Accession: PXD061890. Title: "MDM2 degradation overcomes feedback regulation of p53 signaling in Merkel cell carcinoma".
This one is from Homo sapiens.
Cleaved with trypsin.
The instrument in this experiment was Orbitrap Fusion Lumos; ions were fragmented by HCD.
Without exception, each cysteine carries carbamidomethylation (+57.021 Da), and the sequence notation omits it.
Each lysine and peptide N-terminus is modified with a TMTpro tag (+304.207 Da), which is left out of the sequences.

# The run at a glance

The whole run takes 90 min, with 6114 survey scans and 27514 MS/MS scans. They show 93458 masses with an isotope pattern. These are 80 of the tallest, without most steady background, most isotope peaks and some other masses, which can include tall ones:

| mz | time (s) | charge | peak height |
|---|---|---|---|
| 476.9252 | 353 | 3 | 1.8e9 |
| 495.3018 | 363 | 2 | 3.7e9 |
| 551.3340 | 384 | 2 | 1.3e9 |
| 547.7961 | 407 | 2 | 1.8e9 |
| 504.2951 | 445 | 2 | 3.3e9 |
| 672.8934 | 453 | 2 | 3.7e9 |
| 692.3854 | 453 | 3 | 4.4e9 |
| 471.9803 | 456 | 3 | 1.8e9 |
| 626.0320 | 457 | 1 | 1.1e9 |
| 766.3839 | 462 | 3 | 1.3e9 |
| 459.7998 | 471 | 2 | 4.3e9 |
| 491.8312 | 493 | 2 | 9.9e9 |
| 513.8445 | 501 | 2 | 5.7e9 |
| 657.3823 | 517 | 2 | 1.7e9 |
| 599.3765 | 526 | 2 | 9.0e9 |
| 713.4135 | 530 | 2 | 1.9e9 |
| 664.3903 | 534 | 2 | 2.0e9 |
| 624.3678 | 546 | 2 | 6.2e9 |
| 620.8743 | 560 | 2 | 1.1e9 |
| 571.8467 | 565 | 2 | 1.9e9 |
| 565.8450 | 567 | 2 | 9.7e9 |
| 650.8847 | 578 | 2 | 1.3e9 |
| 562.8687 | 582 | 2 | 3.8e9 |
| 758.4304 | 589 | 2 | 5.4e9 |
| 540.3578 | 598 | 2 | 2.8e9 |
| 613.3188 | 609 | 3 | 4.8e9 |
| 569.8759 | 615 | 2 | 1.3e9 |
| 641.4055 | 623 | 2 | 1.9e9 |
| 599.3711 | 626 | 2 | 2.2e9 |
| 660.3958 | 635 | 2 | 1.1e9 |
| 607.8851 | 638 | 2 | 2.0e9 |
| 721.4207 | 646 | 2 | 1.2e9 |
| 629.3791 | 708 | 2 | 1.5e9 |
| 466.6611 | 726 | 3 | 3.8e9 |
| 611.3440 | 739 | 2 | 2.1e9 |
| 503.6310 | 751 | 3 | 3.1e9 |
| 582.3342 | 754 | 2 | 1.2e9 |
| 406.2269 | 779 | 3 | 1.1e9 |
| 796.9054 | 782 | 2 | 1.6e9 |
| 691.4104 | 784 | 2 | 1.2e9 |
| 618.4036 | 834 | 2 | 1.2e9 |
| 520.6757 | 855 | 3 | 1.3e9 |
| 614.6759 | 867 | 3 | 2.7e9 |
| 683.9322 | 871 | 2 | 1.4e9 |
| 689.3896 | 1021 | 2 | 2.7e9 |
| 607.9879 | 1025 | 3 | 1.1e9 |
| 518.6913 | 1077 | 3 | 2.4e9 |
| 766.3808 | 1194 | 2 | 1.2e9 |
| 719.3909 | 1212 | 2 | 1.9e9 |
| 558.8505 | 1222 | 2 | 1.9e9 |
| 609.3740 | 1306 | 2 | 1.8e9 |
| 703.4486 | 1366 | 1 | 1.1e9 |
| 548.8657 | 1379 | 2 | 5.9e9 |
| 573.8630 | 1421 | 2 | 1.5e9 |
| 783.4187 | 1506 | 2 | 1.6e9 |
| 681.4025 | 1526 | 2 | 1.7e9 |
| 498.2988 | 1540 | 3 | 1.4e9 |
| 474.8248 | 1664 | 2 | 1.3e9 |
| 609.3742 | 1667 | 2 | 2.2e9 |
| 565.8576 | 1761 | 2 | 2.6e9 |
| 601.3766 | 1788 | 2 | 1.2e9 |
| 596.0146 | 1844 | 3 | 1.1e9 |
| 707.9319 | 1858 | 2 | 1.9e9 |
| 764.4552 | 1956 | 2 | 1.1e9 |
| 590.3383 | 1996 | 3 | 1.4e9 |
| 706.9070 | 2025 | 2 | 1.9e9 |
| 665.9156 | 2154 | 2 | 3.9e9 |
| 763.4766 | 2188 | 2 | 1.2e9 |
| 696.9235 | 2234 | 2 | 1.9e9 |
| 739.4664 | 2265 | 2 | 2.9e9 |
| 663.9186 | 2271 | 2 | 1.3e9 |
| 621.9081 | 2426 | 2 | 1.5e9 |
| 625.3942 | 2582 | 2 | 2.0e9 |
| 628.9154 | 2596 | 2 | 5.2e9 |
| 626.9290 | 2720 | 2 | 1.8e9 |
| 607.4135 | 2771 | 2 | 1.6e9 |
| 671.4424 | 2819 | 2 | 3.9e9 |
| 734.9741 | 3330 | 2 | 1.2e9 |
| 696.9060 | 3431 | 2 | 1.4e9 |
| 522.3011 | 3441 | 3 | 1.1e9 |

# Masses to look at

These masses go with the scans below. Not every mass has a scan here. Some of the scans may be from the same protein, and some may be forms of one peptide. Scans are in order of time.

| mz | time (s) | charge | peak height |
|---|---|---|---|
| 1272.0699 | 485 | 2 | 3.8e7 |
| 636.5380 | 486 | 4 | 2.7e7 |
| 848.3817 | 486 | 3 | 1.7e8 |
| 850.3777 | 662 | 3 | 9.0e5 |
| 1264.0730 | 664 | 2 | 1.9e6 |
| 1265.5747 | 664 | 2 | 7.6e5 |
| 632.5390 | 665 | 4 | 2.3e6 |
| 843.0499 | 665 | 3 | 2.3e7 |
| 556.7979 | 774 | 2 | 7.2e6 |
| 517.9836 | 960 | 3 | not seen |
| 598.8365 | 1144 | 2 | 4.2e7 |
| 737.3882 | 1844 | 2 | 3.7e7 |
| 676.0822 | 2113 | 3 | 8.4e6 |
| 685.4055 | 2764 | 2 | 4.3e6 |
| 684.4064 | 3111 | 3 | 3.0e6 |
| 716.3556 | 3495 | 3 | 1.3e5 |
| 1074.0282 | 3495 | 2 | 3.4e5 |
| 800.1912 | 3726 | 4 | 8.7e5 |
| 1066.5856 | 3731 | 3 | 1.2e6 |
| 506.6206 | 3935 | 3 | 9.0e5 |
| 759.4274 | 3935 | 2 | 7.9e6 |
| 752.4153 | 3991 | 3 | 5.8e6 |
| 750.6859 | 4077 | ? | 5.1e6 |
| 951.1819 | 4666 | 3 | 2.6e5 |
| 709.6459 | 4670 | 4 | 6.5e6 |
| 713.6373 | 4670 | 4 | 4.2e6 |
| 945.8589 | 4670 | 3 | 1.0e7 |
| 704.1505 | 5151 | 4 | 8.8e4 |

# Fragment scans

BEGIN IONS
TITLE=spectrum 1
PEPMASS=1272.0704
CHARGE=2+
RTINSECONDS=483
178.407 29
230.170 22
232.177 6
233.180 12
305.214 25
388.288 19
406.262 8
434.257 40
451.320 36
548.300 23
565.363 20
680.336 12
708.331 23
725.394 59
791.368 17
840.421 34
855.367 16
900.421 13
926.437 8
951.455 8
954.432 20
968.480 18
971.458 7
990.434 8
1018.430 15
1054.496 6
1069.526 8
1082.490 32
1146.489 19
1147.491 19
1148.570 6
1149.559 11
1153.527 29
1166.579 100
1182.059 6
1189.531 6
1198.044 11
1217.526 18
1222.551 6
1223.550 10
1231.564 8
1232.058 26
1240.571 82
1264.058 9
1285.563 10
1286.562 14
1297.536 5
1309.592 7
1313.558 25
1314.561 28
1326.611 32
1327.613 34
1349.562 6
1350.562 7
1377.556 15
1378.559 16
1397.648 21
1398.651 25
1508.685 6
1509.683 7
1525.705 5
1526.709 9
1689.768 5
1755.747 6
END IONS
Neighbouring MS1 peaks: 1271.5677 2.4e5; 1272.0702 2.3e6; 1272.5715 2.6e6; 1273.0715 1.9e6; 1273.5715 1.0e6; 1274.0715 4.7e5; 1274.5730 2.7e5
Annotated peaks: y1 +K = 451.320 | y2 +N = 565.363 | y3 +C = 725.394 | y4 +D = 840.421 | y5 +Q = 968.480 | y6 +T = 1069.526 | y7 +P = 1166.579 | y8 +C = 1326.611 | y9 +A = 1397.648 | y10 +Q = 1525.705 | b1 +E = 434.257 | b2 +N = 548.300 | b3 +C = 708.331 | b4 +M[Oxidation] = 855.367 | b5 +Y = 1018.430 | b6 +Q = 1146.489 | b7 +A = 1217.526 | b8 +C = 1377.556 | y5-NH3 = 951.455 | y7-H2O = 1148.570 | y7-NH3 = 1149.559 | y8-NH3 = 1309.592 | y10-NH3 = 1508.685 | b4-CH4SO = 791.368 | b5-CH4SO = 954.432 | b6-CH4SO = 1082.490 | b7-CH4SO = 1153.527 | b8-CH4SO = 1313.558 | a1 = 406.262 | a3 = 680.336 | a5 = 990.434 | a7 = 1189.531 | a8 = 1349.562 | tag ion = 305.214 | b6 M+1 = 1147.491 | b8-CH4SO M+1 = 1314.561 | y8 M+1 = 1327.613 | a8 M+1 = 1350.562 | b8 M+1 = 1378.559 | y9 M+1 = 1398.651 | y10-NH3 M+1 = 1509.683 | y10 M+1 = 1526.709
Call: ENCM[Oxidation]YQACPTQDCNK
Probability: 0.99
Other possibilities: n/a
Source protein: Replication protein A 70 kDa DNA-binding subunit (RPA1, P27694)

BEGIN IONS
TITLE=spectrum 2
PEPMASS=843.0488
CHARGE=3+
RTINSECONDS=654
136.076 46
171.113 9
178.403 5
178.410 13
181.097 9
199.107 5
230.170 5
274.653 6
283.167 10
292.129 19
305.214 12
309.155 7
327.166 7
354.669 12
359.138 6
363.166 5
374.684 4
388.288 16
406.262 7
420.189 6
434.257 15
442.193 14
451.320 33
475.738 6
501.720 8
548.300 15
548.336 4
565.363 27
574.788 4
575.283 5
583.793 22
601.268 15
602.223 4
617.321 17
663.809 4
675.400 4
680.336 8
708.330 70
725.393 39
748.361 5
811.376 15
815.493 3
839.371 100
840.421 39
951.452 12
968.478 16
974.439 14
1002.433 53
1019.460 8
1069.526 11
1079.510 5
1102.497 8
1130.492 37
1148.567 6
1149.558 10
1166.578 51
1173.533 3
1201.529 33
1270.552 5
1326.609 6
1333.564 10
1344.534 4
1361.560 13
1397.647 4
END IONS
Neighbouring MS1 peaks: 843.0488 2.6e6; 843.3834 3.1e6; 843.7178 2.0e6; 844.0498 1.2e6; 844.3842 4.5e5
Against scan 1, this peptide measures about 16.00 Da lighter. Shared peaks include that scan's y2, y3, y4, y5, y6, y7, y8 and y9. Moved by the same mass: that scan's b4 to 839.371, b5 to 1002.433, b6 to 1130.492, b7 to 1201.529, b8 to 1361.560.
Annotated peaks: y1 +K = 451.320 | y2 +N = 565.363 | y3 +C = 725.393 | y4 +D = 840.421 | y5 +Q = 968.478 | y6 +T = 1069.526 | y7 +P = 1166.578 | y7²⁺ = 583.793 | y8 +C = 1326.609 | y8²⁺ = 663.809 | y9 +A = 1397.647 | b1 +E = 434.257 | b2 +N = 548.300 | b3 +C = 708.330 | b4 +M = 839.371 | b5 +Y = 1002.433 | b6 +Q = 1130.492 | b7 +A = 1201.529 | b8 +C = 1361.560 | y2-NH3 = 548.336 | y5-NH3 = 951.452 | y5-H2O²⁺ = 475.738 | y7-H2O = 1148.567 | y7-NH3 = 1149.558 | y7-H2O²⁺ = 574.788 | y7-NH3²⁺ = 575.283 | b8-NH3 = 1344.534 | a1 = 406.262 | a3 = 680.336 | a4 = 811.376 | a5 = 974.439 | a6 = 1102.497 | a7 = 1173.533 | a8 = 1333.564 | internal-PT-CO = 171.113 | internal-PT-H2O = 181.097 | internal-PT = 199.107 | internal-YQ = 292.129 | internal-PTQ-H2O = 309.155 | internal-PTQ = 327.166 | internal-CPT = 359.138 | internal-YQA = 363.166 | internal-PTQD = 442.193 | internal-PTQDC = 602.223 | Imm-Y = 136.076 | tag ion = 305.214
Call: ENCMYQACPTQDCNK
Probability: 0.99
Other possibilities: n/a
Source protein: Replication protein A 70 kDa DNA-binding subunit (RPA1, P27694)

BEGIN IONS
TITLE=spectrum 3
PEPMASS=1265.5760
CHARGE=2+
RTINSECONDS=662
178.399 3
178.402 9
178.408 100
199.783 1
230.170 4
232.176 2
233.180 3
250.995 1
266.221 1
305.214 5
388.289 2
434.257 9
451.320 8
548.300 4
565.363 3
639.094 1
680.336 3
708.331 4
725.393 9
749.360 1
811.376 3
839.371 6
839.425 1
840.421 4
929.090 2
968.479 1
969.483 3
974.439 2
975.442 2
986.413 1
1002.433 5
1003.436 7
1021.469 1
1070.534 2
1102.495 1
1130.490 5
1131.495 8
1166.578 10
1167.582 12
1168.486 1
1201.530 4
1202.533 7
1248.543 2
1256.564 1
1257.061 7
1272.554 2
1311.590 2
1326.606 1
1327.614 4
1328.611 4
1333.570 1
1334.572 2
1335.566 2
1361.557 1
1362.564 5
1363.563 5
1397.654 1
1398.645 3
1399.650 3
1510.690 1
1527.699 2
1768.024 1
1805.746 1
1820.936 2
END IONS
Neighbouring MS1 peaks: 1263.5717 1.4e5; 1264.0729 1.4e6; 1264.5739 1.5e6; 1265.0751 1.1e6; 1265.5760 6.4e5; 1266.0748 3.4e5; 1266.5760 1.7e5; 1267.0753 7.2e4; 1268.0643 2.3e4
Annotated peaks: y1 +K = 451.320 | y2 +N = 565.363 | y3 +C = 725.393 | y4 +D = 840.421 | y5 +Q = 968.479 | y7 +PT = 1166.578 | y8 +C = 1326.606 | y9 +A = 1397.654 | b1 +E = 434.257 | b2 +N = 548.300 | b3 +C = 708.331 | b4 +M = 839.371 | b5 +Y = 1002.433 | b6 +Q = 1130.490 | b7 +A = 1201.530 | b8 +C = 1361.557 | a3 = 680.336 | a4 = 811.376 | a5 = 974.439 | a6 = 1102.495 | a8 = 1333.570 | tag ion = 305.214 | y5 M+1 = 969.483 | a5 M+1 = 975.442 | b5 M+1 = 1003.436 | b6 M+1 = 1131.495 | y7 M+1 = 1167.582 | b7 M+1 = 1202.533 | y8 M+1 = 1327.614 | y8 M+2 = 1328.611 | a8 M+1 = 1334.572 | a8 M+2 = 1335.566 | b8 M+1 = 1362.564 | b8 M+2 = 1363.563 | y9 M+1 = 1398.645 | y9 M+2 = 1399.650
Call: ENCMYQACPTQDCNK picked at isotope +3
Probability: 0.99
Other possibilities: n/a
Source protein: Replication protein A 70 kDa DNA-binding subunit (RPA1, P27694)

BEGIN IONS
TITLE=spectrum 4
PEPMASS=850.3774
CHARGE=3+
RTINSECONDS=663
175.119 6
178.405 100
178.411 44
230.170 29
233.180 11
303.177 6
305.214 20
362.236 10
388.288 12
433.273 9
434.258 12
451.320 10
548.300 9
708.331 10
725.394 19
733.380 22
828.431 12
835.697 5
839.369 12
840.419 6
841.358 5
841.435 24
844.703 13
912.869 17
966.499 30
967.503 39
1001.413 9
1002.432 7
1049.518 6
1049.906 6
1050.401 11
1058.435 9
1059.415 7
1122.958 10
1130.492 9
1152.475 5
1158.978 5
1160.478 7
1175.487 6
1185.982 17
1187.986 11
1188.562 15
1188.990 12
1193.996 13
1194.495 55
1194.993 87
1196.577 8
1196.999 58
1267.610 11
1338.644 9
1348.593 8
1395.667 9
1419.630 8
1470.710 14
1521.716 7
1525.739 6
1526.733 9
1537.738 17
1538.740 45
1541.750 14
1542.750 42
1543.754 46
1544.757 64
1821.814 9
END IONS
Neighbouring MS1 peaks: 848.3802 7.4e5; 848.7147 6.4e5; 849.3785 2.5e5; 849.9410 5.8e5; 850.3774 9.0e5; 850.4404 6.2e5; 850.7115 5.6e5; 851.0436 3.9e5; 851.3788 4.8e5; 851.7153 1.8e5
Annotated peaks: y1 +K = 451.320 | y3 +CN = 725.394 | y7 = 1188.562 | y8 +C = 1348.593 | y9 +A = 1419.630 | y13²⁺ = 1001.413 | y14²⁺ +N = 1058.435 | b1 +E = 434.258 | b2 +N = 548.300 | b3 +C = 708.331 | b4 +M = 839.369 | b5 +Y = 1002.432 | b6 +Q = 1130.492 | p-NH3³⁺ = 844.703 | tag ion = 305.214
Call: ENCMYQACPTQDCNK plus a sodium ion in place of a proton (+21.982 Da), site not determined
Probability: 0.40
Other possibilities: n/a
Source protein: Replication protein A 70 kDa DNA-binding subunit (RPA1, P27694), if the peptide is right

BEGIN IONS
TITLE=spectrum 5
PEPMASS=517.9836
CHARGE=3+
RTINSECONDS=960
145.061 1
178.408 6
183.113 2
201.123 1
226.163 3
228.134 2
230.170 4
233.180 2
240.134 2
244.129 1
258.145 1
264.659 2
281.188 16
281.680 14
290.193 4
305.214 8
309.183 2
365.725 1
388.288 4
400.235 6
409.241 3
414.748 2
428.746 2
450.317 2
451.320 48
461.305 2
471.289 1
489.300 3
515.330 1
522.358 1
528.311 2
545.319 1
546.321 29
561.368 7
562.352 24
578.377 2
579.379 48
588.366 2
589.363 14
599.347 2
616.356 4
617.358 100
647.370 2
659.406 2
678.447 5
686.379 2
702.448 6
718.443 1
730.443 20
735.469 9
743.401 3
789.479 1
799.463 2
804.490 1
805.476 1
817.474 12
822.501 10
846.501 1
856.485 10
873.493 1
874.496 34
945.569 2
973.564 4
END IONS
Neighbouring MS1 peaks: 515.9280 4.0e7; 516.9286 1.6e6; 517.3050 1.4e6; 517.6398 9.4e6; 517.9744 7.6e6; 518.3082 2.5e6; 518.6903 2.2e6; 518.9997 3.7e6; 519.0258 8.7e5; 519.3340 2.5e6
Annotated peaks: y1 +K = 451.320 | y1²⁺ = 226.163 | y2 +Q = 579.379 | y2²⁺ = 290.193 | y3 +V = 678.447 | y4 +G = 735.469 | y5 +S = 822.501 | b2 +PS = 489.300 | b3 +G = 546.321 | b4 +A = 617.358 | b5 +I = 730.443 | b6 +S = 817.474 | b7 +G = 874.496 | b8 +V = 973.564 | y2-H2O = 561.368 | y2-NH3 = 562.352 | y2-NH3²⁺ = 281.680 | y4-NH3 = 718.443 | y5-H2O = 804.490 | y5-NH3 = 805.476 | b2-H2O = 471.289 | b3-H2O = 528.311 | b4-H2O = 599.347 | b6-H2O = 799.463 | b7-H2O = 856.485 | a2 = 461.305 | a4 = 589.363 | a5 = 702.448 | a6 = 789.479 | a7 = 846.501 | a8 = 945.569 | internal-SG = 145.061 | internal-IS-H2O = 183.113 | internal-IS = 201.123 | internal-VQ = 228.134 | internal-ISG-H2O = 240.134 | internal-SGV = 244.129 | internal-ISG = 258.145 | tag ion = 305.214
Call: PSGAISGVQK
Probability: 0.99
Other possibilities: n/a
Source protein: Serine/threonine-protein kinase TBK1 (TBK1, Q9UHD2)

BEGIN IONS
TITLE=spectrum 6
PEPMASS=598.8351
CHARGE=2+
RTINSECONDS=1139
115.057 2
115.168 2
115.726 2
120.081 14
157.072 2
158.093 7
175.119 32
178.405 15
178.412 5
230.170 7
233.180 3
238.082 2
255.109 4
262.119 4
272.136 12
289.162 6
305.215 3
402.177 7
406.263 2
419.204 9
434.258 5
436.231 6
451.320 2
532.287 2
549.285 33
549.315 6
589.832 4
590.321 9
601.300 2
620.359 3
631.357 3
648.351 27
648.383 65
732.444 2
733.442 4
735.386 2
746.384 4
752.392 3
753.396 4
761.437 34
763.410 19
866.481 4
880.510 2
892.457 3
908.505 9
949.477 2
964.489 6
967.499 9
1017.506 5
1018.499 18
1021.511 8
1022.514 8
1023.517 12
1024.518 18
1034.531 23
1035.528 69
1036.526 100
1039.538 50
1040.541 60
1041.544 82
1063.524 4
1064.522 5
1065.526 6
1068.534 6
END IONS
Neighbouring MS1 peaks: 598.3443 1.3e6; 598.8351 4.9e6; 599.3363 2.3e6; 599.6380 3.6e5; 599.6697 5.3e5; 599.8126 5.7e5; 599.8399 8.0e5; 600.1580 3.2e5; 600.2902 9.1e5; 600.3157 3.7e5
Annotated peaks: y1 +R = 175.119 | y2 +N = 289.162 | y3 +F = 436.231 | y4 +I = 549.315 | y5 +V = 648.383 | y6 +D = 763.410 | b1 +E = 434.258 | b2 +D = 549.285 | b3 +V = 648.351 | b4 +I = 761.437 | b5 +F = 908.505 | y1-NH3 = 158.093 | y2-NH3 = 272.136 | y3-NH3 = 419.204 | y4-NH3 = 532.287 | y5-NH3 = 631.357 | y6-NH3 = 746.384 | a1 = 406.263 | a3 = 620.359 | a4 = 733.442 | a5 = 880.510 | p-H2O²⁺ = 589.832 | p-NH3²⁺ = 590.321 | Imm-F = 120.081 | tag ion = 305.215
Call: EDVIFNR
Probability: 0.99
Other possibilities: n/a
Source protein: Sulfotransferase 1E1 (SULT1E1, P49888)

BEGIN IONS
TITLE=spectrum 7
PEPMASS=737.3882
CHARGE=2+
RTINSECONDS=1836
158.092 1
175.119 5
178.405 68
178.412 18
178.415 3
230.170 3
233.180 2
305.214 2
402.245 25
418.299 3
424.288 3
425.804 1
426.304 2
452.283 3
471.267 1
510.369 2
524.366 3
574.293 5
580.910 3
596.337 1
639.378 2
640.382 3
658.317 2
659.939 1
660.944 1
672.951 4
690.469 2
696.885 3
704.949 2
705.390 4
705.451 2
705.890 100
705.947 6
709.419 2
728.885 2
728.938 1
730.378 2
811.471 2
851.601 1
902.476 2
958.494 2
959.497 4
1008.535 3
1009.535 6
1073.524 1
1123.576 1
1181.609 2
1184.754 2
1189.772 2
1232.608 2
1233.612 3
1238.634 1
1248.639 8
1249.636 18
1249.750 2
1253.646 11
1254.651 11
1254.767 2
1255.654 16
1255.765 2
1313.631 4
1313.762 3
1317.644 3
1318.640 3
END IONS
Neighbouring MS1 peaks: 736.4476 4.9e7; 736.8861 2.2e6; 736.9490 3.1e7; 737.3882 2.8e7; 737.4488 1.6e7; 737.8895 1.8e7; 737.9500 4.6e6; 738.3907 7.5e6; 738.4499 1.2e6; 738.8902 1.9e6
Annotated peaks: y1 +R = 175.119 | y4 +GGL = 402.245 | b1 +F = 452.283 | b3 +GS = 596.337 | b4 +L = 709.419 | y1-NH3 = 158.092 | y10-CH4SO = 958.494 | b7-CH4SO = 1008.535 | a1 = 424.288 | p-CH4SO²⁺ = 705.390 | tag ion = 305.214
Call: FGSLTM[Oxidation]DGGLR
Probability: 0.90
Other possibilities: n/a
Source protein: Serine/threonine-protein kinase TBK1 (TBK1, Q9UHD2)

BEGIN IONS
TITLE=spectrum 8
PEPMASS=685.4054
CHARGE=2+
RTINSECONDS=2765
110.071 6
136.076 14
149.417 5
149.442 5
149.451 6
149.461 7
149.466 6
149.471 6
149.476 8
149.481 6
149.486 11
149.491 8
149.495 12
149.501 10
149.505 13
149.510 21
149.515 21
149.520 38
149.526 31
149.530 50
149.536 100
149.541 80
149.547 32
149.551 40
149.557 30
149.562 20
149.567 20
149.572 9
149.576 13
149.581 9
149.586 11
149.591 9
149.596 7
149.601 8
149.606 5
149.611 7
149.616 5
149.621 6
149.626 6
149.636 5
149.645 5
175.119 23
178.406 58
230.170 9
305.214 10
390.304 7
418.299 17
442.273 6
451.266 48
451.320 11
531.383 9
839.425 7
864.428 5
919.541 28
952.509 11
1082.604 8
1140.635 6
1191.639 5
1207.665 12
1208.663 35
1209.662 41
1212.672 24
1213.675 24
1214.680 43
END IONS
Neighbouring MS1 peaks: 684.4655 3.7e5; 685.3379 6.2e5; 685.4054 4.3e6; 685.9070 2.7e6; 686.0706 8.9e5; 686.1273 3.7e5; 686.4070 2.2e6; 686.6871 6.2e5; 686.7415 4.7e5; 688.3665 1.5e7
Annotated peaks: y1 +R = 175.119 | y3 +YL = 451.266 | y7 = 839.425 | y8 +I = 952.509 | b1 +L = 418.299 | b2 +I = 531.383 | b6 = 919.541 | b7 +Y = 1082.604 | a1 = 390.304 | Imm-Y = 136.076 | tag ion = 305.214
Call: LISSVDYLR
Probability: 0.90
Other possibilities: n/a
Source protein: Dual serine/threonine and tyrosine protein kinase (DSTYK, Q6XUX3)

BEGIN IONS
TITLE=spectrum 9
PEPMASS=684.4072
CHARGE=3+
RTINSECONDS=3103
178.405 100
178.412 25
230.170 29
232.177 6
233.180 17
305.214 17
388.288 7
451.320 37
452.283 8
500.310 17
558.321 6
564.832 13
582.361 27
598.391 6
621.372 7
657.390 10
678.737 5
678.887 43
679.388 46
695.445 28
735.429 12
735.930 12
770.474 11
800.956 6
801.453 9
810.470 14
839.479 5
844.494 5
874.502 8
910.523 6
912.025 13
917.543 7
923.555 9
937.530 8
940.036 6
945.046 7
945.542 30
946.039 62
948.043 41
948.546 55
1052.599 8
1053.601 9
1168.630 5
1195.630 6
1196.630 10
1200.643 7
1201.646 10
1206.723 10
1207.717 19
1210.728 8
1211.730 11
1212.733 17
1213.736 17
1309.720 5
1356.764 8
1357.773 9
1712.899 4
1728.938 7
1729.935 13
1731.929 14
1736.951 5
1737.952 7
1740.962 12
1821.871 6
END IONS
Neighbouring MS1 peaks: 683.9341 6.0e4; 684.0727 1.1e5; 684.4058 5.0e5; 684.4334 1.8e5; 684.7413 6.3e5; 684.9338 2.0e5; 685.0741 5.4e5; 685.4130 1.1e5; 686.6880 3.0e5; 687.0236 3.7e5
Annotated peaks: y1 +K = 451.320 | y2 +M = 582.361 | y3 +I = 695.445 | y4 +D = 810.470 | y5 +L = 923.555 | y6 +E = 1052.599 | b1 +F = 452.283 | b3²⁺ +KD = 500.310 | b4²⁺ +E = 564.832 | b5²⁺ +L = 621.372 | b6 +D = 1356.764 | b6²⁺ = 678.887 | b7²⁺ +I = 735.429 | b8²⁺ +M = 800.956 | p-NH3³⁺ = 678.737 | tag ion = 305.214 | b6²⁺ M+1 = 679.388 | b7²⁺ M+1 = 735.930 | b8²⁺ M+1 = 801.453 | y6 M+1 = 1053.601 | b6 M+1 = 1357.773
Call: FKDELDIMK
Probability: 0.99
Other possibilities: n/a
Source protein: Trafficking protein particle complex subunit 6B (TRAPPC6B, Q86SZ2)

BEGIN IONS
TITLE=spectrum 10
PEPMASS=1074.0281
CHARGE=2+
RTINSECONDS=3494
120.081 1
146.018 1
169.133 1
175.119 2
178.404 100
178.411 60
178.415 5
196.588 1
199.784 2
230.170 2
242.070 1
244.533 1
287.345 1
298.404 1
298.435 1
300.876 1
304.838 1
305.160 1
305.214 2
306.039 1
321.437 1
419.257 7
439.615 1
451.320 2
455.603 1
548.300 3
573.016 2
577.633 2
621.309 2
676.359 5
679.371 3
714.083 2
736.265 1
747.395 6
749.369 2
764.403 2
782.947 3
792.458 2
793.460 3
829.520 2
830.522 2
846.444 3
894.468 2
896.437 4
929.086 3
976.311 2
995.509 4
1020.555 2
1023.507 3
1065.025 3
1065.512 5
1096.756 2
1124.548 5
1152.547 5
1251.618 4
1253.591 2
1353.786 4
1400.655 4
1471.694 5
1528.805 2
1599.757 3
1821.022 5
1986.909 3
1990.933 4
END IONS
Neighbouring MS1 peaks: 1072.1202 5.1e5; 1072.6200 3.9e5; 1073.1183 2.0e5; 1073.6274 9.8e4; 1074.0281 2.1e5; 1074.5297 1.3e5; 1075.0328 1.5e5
Annotated peaks: y1 +R = 175.119 | y5 = 621.309 | y6 +Q = 749.369 | y7 +F = 896.437 | y8 +V = 995.509 | y9 +E = 1124.548 | y10 +E = 1253.591 | y11 +F = 1400.655 | y12 +A = 1471.694 | y13 +Q = 1599.757 | b1 +N = 419.257 | b2 +E = 548.300 | b3 +Q = 676.359 | b4 +A = 747.395 | b5 +F = 894.468 | b6 +E = 1023.507 | b7 +E = 1152.547 | b8 +V = 1251.618 | y2-NH3 = 305.160 | p-H2O²⁺ = 1065.025 | p-NH3²⁺ = 1065.512 | Imm-F = 120.081 | tag ion = 305.214
Call: NEQAFEEVFQNANFR
Probability: 0.99
Other possibilities: n/a
Source protein: Replication protein A 70 kDa DNA-binding subunit (RPA1, P27694)

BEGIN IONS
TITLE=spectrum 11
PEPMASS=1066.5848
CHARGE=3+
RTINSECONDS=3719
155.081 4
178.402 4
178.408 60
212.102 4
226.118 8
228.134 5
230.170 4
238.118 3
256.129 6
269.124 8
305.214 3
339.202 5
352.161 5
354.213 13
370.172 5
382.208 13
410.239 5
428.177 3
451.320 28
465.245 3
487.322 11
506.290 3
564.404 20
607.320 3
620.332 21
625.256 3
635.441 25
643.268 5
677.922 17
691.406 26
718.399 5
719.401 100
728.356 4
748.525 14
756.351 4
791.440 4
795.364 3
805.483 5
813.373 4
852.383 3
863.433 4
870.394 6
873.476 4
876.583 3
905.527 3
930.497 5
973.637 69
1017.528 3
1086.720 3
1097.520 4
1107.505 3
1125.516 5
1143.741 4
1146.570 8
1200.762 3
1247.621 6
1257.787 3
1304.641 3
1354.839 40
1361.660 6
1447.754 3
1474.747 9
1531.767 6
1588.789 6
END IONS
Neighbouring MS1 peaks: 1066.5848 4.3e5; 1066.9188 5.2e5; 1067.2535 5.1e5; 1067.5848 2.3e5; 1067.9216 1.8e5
Annotated peaks: y1 +K = 451.320 | y2 +L = 564.404 | y3 +A = 635.441 | y4 +L = 748.525 | y5 +Q = 876.583 | y6 +P = 973.637 | y6²⁺ = 487.322 | y7 +L = 1086.720 | y8 +G = 1143.741 | y9 +G = 1200.762 | y10 +G = 1257.787 | y11 +P = 1354.839 | y11²⁺ = 677.922 | y14²⁺ +PGT = 805.483 | b3 +GSG = 506.290 | b5 +GG = 620.332 | b6 +V = 719.401 | b8 +PG = 873.476 | b9 +G = 930.497 | b10 +S = 1017.528 | b11 +E = 1146.570 | b12 +T = 1247.621 | b13 +G = 1304.641 | b14 +G = 1361.660 | b15 +L = 1474.747 | b16 +G = 1531.767 | b17 +G = 1588.789 | a6 = 691.406 | internal-PG = 155.081 | internal-PGG = 212.102 | internal-PQ = 226.118 | internal-GGL = 228.134 | internal-PGT-H2O = 238.118 | internal-PGT = 256.129 | internal-GGPG = 269.124 | internal-LPQ = 339.202 | internal-PGGGL = 382.208 | internal-PQLA = 410.239 | internal-PGGSE = 428.177 | tag ion = 305.214
Call: GSGGGVPGGSETGGLGGPGTPGGGLPQLALK
Probability: 0.99
Other possibilities: n/a
Source protein: Peroxisomal membrane protein 11B (PEX11B, O96011)

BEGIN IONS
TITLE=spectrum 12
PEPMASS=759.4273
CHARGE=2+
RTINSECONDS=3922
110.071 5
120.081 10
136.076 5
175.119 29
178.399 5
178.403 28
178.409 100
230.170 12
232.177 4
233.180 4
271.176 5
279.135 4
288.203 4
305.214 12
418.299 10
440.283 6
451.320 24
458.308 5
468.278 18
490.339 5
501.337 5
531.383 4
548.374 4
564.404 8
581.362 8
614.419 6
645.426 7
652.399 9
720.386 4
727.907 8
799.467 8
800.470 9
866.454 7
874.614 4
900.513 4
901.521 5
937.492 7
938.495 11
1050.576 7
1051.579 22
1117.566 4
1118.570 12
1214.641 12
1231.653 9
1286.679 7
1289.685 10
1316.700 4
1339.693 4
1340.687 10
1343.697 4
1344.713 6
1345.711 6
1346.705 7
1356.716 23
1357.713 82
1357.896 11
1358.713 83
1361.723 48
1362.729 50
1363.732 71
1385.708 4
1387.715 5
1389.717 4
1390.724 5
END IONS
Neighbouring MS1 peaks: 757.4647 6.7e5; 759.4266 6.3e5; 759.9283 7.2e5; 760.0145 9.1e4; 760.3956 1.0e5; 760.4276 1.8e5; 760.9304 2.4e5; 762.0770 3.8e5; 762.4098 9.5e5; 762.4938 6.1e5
Annotated peaks: y1 +R = 175.119 | y2 +I = 288.203 | y4 +GL = 458.308 | y7 +FTC = 866.454 | y8 +A = 937.492 | y9 +L = 1050.576 | b1 +Y = 468.278 | b2 +L = 581.362 | b3 +A = 652.399 | b4 +F = 799.467 | b5 +T = 900.513 | b7 +CG = 1117.566 | y2-NH3 = 271.176 | a1 = 440.283 | Imm-F = 120.081 | Imm-Y = 136.076 | tag ion = 305.214
Call: YLAFTCGLIR
Probability: 0.90
Other possibilities: n/a
Source protein: Trafficking protein particle complex subunit 6B (TRAPPC6B, Q86SZ2)

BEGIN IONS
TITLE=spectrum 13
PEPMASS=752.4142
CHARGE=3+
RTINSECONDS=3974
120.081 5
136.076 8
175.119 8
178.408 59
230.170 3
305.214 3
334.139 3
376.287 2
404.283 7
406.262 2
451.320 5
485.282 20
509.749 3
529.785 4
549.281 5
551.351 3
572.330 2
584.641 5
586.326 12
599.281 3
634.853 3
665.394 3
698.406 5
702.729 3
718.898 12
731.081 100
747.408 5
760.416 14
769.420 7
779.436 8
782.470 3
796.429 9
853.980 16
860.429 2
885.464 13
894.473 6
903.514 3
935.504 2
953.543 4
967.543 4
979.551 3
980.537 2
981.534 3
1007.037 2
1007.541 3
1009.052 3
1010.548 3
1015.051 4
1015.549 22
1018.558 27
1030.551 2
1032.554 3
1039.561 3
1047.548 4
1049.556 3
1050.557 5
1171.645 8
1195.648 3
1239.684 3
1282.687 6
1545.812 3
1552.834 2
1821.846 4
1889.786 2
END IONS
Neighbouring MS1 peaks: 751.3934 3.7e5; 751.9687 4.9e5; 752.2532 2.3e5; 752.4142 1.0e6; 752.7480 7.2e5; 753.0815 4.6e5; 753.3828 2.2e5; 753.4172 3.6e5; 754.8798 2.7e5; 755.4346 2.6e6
Annotated peaks: y1 +R = 175.119 | y4 +VQM[Oxidation] = 549.281 | y7 +PVD = 860.429 | b1 +V = 404.283 | b2 +F = 551.351 | b3 +N = 665.394 | b4 +N = 779.436 | b6 +IS = 979.551 | b9²⁺ +FLR = 698.406 | b12²⁺ +PVD = 853.980 | b13²⁺ +V = 903.514 | b14²⁺ +Q = 967.543 | y4-CH4SO = 485.282 | y7-CH4SO = 796.429 | b15-NH3²⁺ = 1032.554 | a1 = 376.287 | p-CH4SO³⁺ = 731.081 | Imm-F = 120.081 | tag ion = 305.214
Call: VFNNISFLRPVDVQM[Oxidation]R
Probability: 0.99
Other possibilities: n/a
Source protein: Serine/threonine-protein kinase TBK1 (TBK1, Q9UHD2)

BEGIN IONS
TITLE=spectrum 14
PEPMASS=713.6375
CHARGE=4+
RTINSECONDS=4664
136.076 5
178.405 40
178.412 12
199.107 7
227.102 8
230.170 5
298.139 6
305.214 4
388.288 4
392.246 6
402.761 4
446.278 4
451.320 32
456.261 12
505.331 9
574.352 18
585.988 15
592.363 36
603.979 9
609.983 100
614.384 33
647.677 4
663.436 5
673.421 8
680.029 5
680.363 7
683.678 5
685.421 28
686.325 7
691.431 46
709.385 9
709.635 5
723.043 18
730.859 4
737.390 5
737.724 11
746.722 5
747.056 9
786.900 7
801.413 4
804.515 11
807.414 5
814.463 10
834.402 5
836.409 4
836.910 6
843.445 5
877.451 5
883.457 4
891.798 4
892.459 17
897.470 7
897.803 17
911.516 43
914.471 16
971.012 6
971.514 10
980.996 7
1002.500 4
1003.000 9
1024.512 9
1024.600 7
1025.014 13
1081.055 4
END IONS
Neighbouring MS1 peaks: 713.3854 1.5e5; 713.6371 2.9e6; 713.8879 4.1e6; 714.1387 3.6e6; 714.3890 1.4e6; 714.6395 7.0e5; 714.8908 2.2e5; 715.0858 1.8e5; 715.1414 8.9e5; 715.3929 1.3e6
Annotated peaks: y1 +K = 451.320 | y2 +Y = 614.384 | y3 +A = 685.421 | y4 +E = 814.463 | y5 +P = 911.516 | y5²⁺ = 456.261 | y6 +I = 1024.600 | y11²⁺ = 786.900 | y12²⁺ +I = 843.445 | y15²⁺ +SST = 980.996 | y16²⁺ +S = 1024.512 | y17²⁺ +L = 1081.055 | b1 +S = 392.246 | b2 +L = 505.331 | b3 +S = 592.363 | b4 +V = 691.431 | b5 +L = 804.515 | y9-NH3²⁺ = 686.325 | b3-H2O = 574.352 | b4-H2O = 673.421 | a4 = 663.436 | p-NH3⁴⁺ = 709.385 | internal-PE-CO = 199.107 | internal-PE = 227.102 | internal-PEA = 298.139 | Imm-Y = 136.076 | tag ion = 305.214 | p-NH3⁴⁺ M+1 = 709.635 | y16²⁺ M+1 = 1025.014
Call: SLSVLSSSTIIANPDIPEAYK and a calcium ion in place of two protons (+37.947 Da), position not fixed by the fragments
Probability: 0.90
Other possibilities: n/a
Source protein: Replication protein A 70 kDa DNA-binding subunit (RPA1, P27694)

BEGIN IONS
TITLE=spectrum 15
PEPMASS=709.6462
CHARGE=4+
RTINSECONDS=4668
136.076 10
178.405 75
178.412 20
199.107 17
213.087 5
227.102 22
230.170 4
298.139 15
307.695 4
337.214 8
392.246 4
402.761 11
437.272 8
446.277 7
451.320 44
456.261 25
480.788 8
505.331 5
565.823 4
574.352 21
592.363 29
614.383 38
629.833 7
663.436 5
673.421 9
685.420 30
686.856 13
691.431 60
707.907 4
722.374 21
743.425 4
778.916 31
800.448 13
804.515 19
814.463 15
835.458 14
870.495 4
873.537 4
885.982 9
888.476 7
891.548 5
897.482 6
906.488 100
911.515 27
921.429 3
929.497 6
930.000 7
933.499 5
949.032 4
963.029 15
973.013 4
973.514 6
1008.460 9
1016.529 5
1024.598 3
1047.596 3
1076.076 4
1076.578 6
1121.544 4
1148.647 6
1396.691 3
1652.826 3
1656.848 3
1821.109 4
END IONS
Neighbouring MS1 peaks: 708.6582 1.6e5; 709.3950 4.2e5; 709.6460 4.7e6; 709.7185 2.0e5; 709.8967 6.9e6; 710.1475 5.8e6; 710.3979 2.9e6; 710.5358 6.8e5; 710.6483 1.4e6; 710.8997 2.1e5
Against scan 14, this peptide measures about 15.97 Da lighter. The peaks in common include scan 14's b5, y1, y2, y3, y4, y5, y5²⁺ and y6. Moved by the same mass, divided by the ion's charge: that scan's y11²⁺ to 778.916, y12²⁺ to 835.458, y15²⁺ to 973.013, y16²⁺ to 1016.529.
Annotated peaks: y1 +K = 451.320 | y2 +Y = 614.383 | y2²⁺ = 307.695 | y3 +A = 685.420 | y4 +E = 814.463 | y5 +P = 911.515 | y5²⁺ = 456.261 | y6 +I = 1024.598 | y8²⁺ +PD[Cation:Na] = 629.833 | y9²⁺ +N = 686.856 | y10²⁺ +A = 722.374 | y11²⁺ +I = 778.916 | y12²⁺ +I = 835.458 | y13²⁺ +T = 885.982 | y14²⁺ +S = 929.497 | y15²⁺ +S = 973.013 | y16²⁺ +S = 1016.529 | b1 +S = 392.246 | b2 +L = 505.331 | b3 +S = 592.363 | b4 +V = 691.431 | b5 +L = 804.515 | b6 +S = 891.548 | b3-H2O = 574.352 | b4-H2O = 673.421 | b6-H2O = 873.537 | b8-H2O = 1047.596 | b9-H2O = 1148.647 | a4 = 663.436 | internal-PE-CO = 199.107 | internal-PE = 227.102 | internal-PEA = 298.139 | Imm-Y = 136.076 | y14²⁺ M+1 = 930.000 | y15²⁺ M+1 = 973.514
Call: SLSVLSSSTIIANPDIPEAYK with a sodium ion in place of a proton (+21.982 Da) (unlocalised)
Probability: 0.90
Other possibilities: n/a
Source protein: Replication protein A 70 kDa DNA-binding subunit (RPA1, P27694)

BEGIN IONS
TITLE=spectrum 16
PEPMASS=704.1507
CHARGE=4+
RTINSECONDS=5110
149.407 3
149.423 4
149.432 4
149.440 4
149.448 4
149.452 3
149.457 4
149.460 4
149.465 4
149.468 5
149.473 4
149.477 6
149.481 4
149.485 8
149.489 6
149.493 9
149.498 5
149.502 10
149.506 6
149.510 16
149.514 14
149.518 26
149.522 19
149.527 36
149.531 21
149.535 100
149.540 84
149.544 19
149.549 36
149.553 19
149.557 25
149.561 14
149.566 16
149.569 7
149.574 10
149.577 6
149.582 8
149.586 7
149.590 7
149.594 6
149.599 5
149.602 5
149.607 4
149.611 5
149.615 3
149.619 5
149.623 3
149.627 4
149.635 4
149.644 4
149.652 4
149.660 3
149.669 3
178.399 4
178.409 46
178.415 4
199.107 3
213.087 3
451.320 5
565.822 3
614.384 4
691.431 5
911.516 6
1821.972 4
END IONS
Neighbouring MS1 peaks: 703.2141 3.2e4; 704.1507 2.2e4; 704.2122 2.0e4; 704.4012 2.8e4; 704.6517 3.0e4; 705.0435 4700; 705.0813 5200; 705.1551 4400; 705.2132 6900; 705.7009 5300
Against scan 15, this peptide measures about 21.98 Da lighter. Shared peaks include that scan's b4, y1, y2 and y5.
Annotated peaks: y1 +K = 451.320 | y2 +Y = 614.384 | y5 +PEA = 911.516 | b4 = 691.431
Call: SLSVLSSSTIIANPDIPEAYK
Probability: 0.60
Other possibilities: n/a
Source protein: Replication protein A 70 kDa DNA-binding subunit (RPA1, P27694), if the peptide is right

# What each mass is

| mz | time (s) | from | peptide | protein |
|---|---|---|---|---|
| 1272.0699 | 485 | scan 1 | ENCM[Oxidation]YQACPTQDCNK | RPA1 |
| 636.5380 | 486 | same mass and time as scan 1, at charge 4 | ENCM[Oxidation]YQACPTQDCNK | RPA1 |
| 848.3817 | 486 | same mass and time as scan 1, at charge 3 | ENCM[Oxidation]YQACPTQDCNK | RPA1 |
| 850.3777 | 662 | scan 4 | ENCMYQACPTQDCNK plus a sodium ion in place of a proton (+21.982 Da), site not determined (only a guess) | RPA1, if the peptide is right |
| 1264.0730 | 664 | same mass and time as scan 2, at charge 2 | ENCMYQACPTQDCNK | RPA1 |
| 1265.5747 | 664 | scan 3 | ENCMYQACPTQDCNK picked at isotope +3 | RPA1 |
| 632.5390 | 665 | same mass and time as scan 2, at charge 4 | ENCMYQACPTQDCNK | RPA1 |
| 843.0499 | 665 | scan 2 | ENCMYQACPTQDCNK | RPA1 |
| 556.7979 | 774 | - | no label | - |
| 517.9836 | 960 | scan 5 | PSGAISGVQK | TBK1 |
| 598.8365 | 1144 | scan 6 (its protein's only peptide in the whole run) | EDVIFNR | SULT1E1 (rests on one peptide) |
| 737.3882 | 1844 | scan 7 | FGSLTM[Oxidation]DGGLR | TBK1 |
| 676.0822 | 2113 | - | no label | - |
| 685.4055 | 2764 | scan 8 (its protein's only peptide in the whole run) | LISSVDYLR | DSTYK (rests on one peptide) |
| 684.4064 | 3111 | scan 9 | FKDELDIMK | TRAPPC6B |
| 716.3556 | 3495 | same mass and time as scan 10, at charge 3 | NEQAFEEVFQNANFR | RPA1 |
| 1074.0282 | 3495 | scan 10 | NEQAFEEVFQNANFR | RPA1 |
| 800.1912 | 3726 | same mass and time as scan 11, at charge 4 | GSGGGVPGGSETGGLGGPGTPGGGLPQLALK | PEX11B |
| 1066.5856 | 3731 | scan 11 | GSGGGVPGGSETGGLGGPGTPGGGLPQLALK | PEX11B |
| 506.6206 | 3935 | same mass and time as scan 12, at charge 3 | YLAFTCGLIR | TRAPPC6B |
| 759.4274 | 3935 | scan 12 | YLAFTCGLIR | TRAPPC6B |
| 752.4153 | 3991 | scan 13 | VFNNISFLRPVDVQM[Oxidation]R | TBK1 |
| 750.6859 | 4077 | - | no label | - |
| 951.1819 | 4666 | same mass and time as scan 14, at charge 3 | SLSVLSSSTIIANPDIPEAYK, carrying a calcium ion in place of two protons (+37.947 Da) at an undetermined site | RPA1 |
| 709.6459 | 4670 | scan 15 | SLSVLSSSTIIANPDIPEAYK and a sodium ion in place of a proton (+21.982 Da), position not fixed by the fragments | RPA1 |
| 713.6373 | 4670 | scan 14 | SLSVLSSSTIIANPDIPEAYK plus a calcium ion in place of two protons (+37.947 Da), site not determined | RPA1 |
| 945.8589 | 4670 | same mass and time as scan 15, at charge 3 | SLSVLSSSTIIANPDIPEAYK plus a sodium ion in place of a proton (+21.982 Da), site not determined | RPA1 |
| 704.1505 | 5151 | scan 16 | SLSVLSSSTIIANPDIPEAYK (uncertain) | RPA1, if the peptide is right |

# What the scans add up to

- Scans 1, 2, 3, 10, 14 and 15: 3 peptides of Replication protein A 70 kDa DNA-binding subunit (RPA1, P27694). These scans cover residues 390-410, 474-488 and 554-568 of its 616 residues. Scans 4 and 16 may belong here too.
- Scans 5, 7 and 13: 3 peptides of Serine/threonine-protein kinase TBK1 (TBK1, Q9UHD2). These scans cover residues 39-54, 242-251 and 714-724 of its 729 residues.
- Scans 9 and 12: 2 peptides of Trafficking protein particle complex subunit 6B (TRAPPC6B, Q86SZ2). These scans cover residues 58-66 and 118-127 of its 158 residues.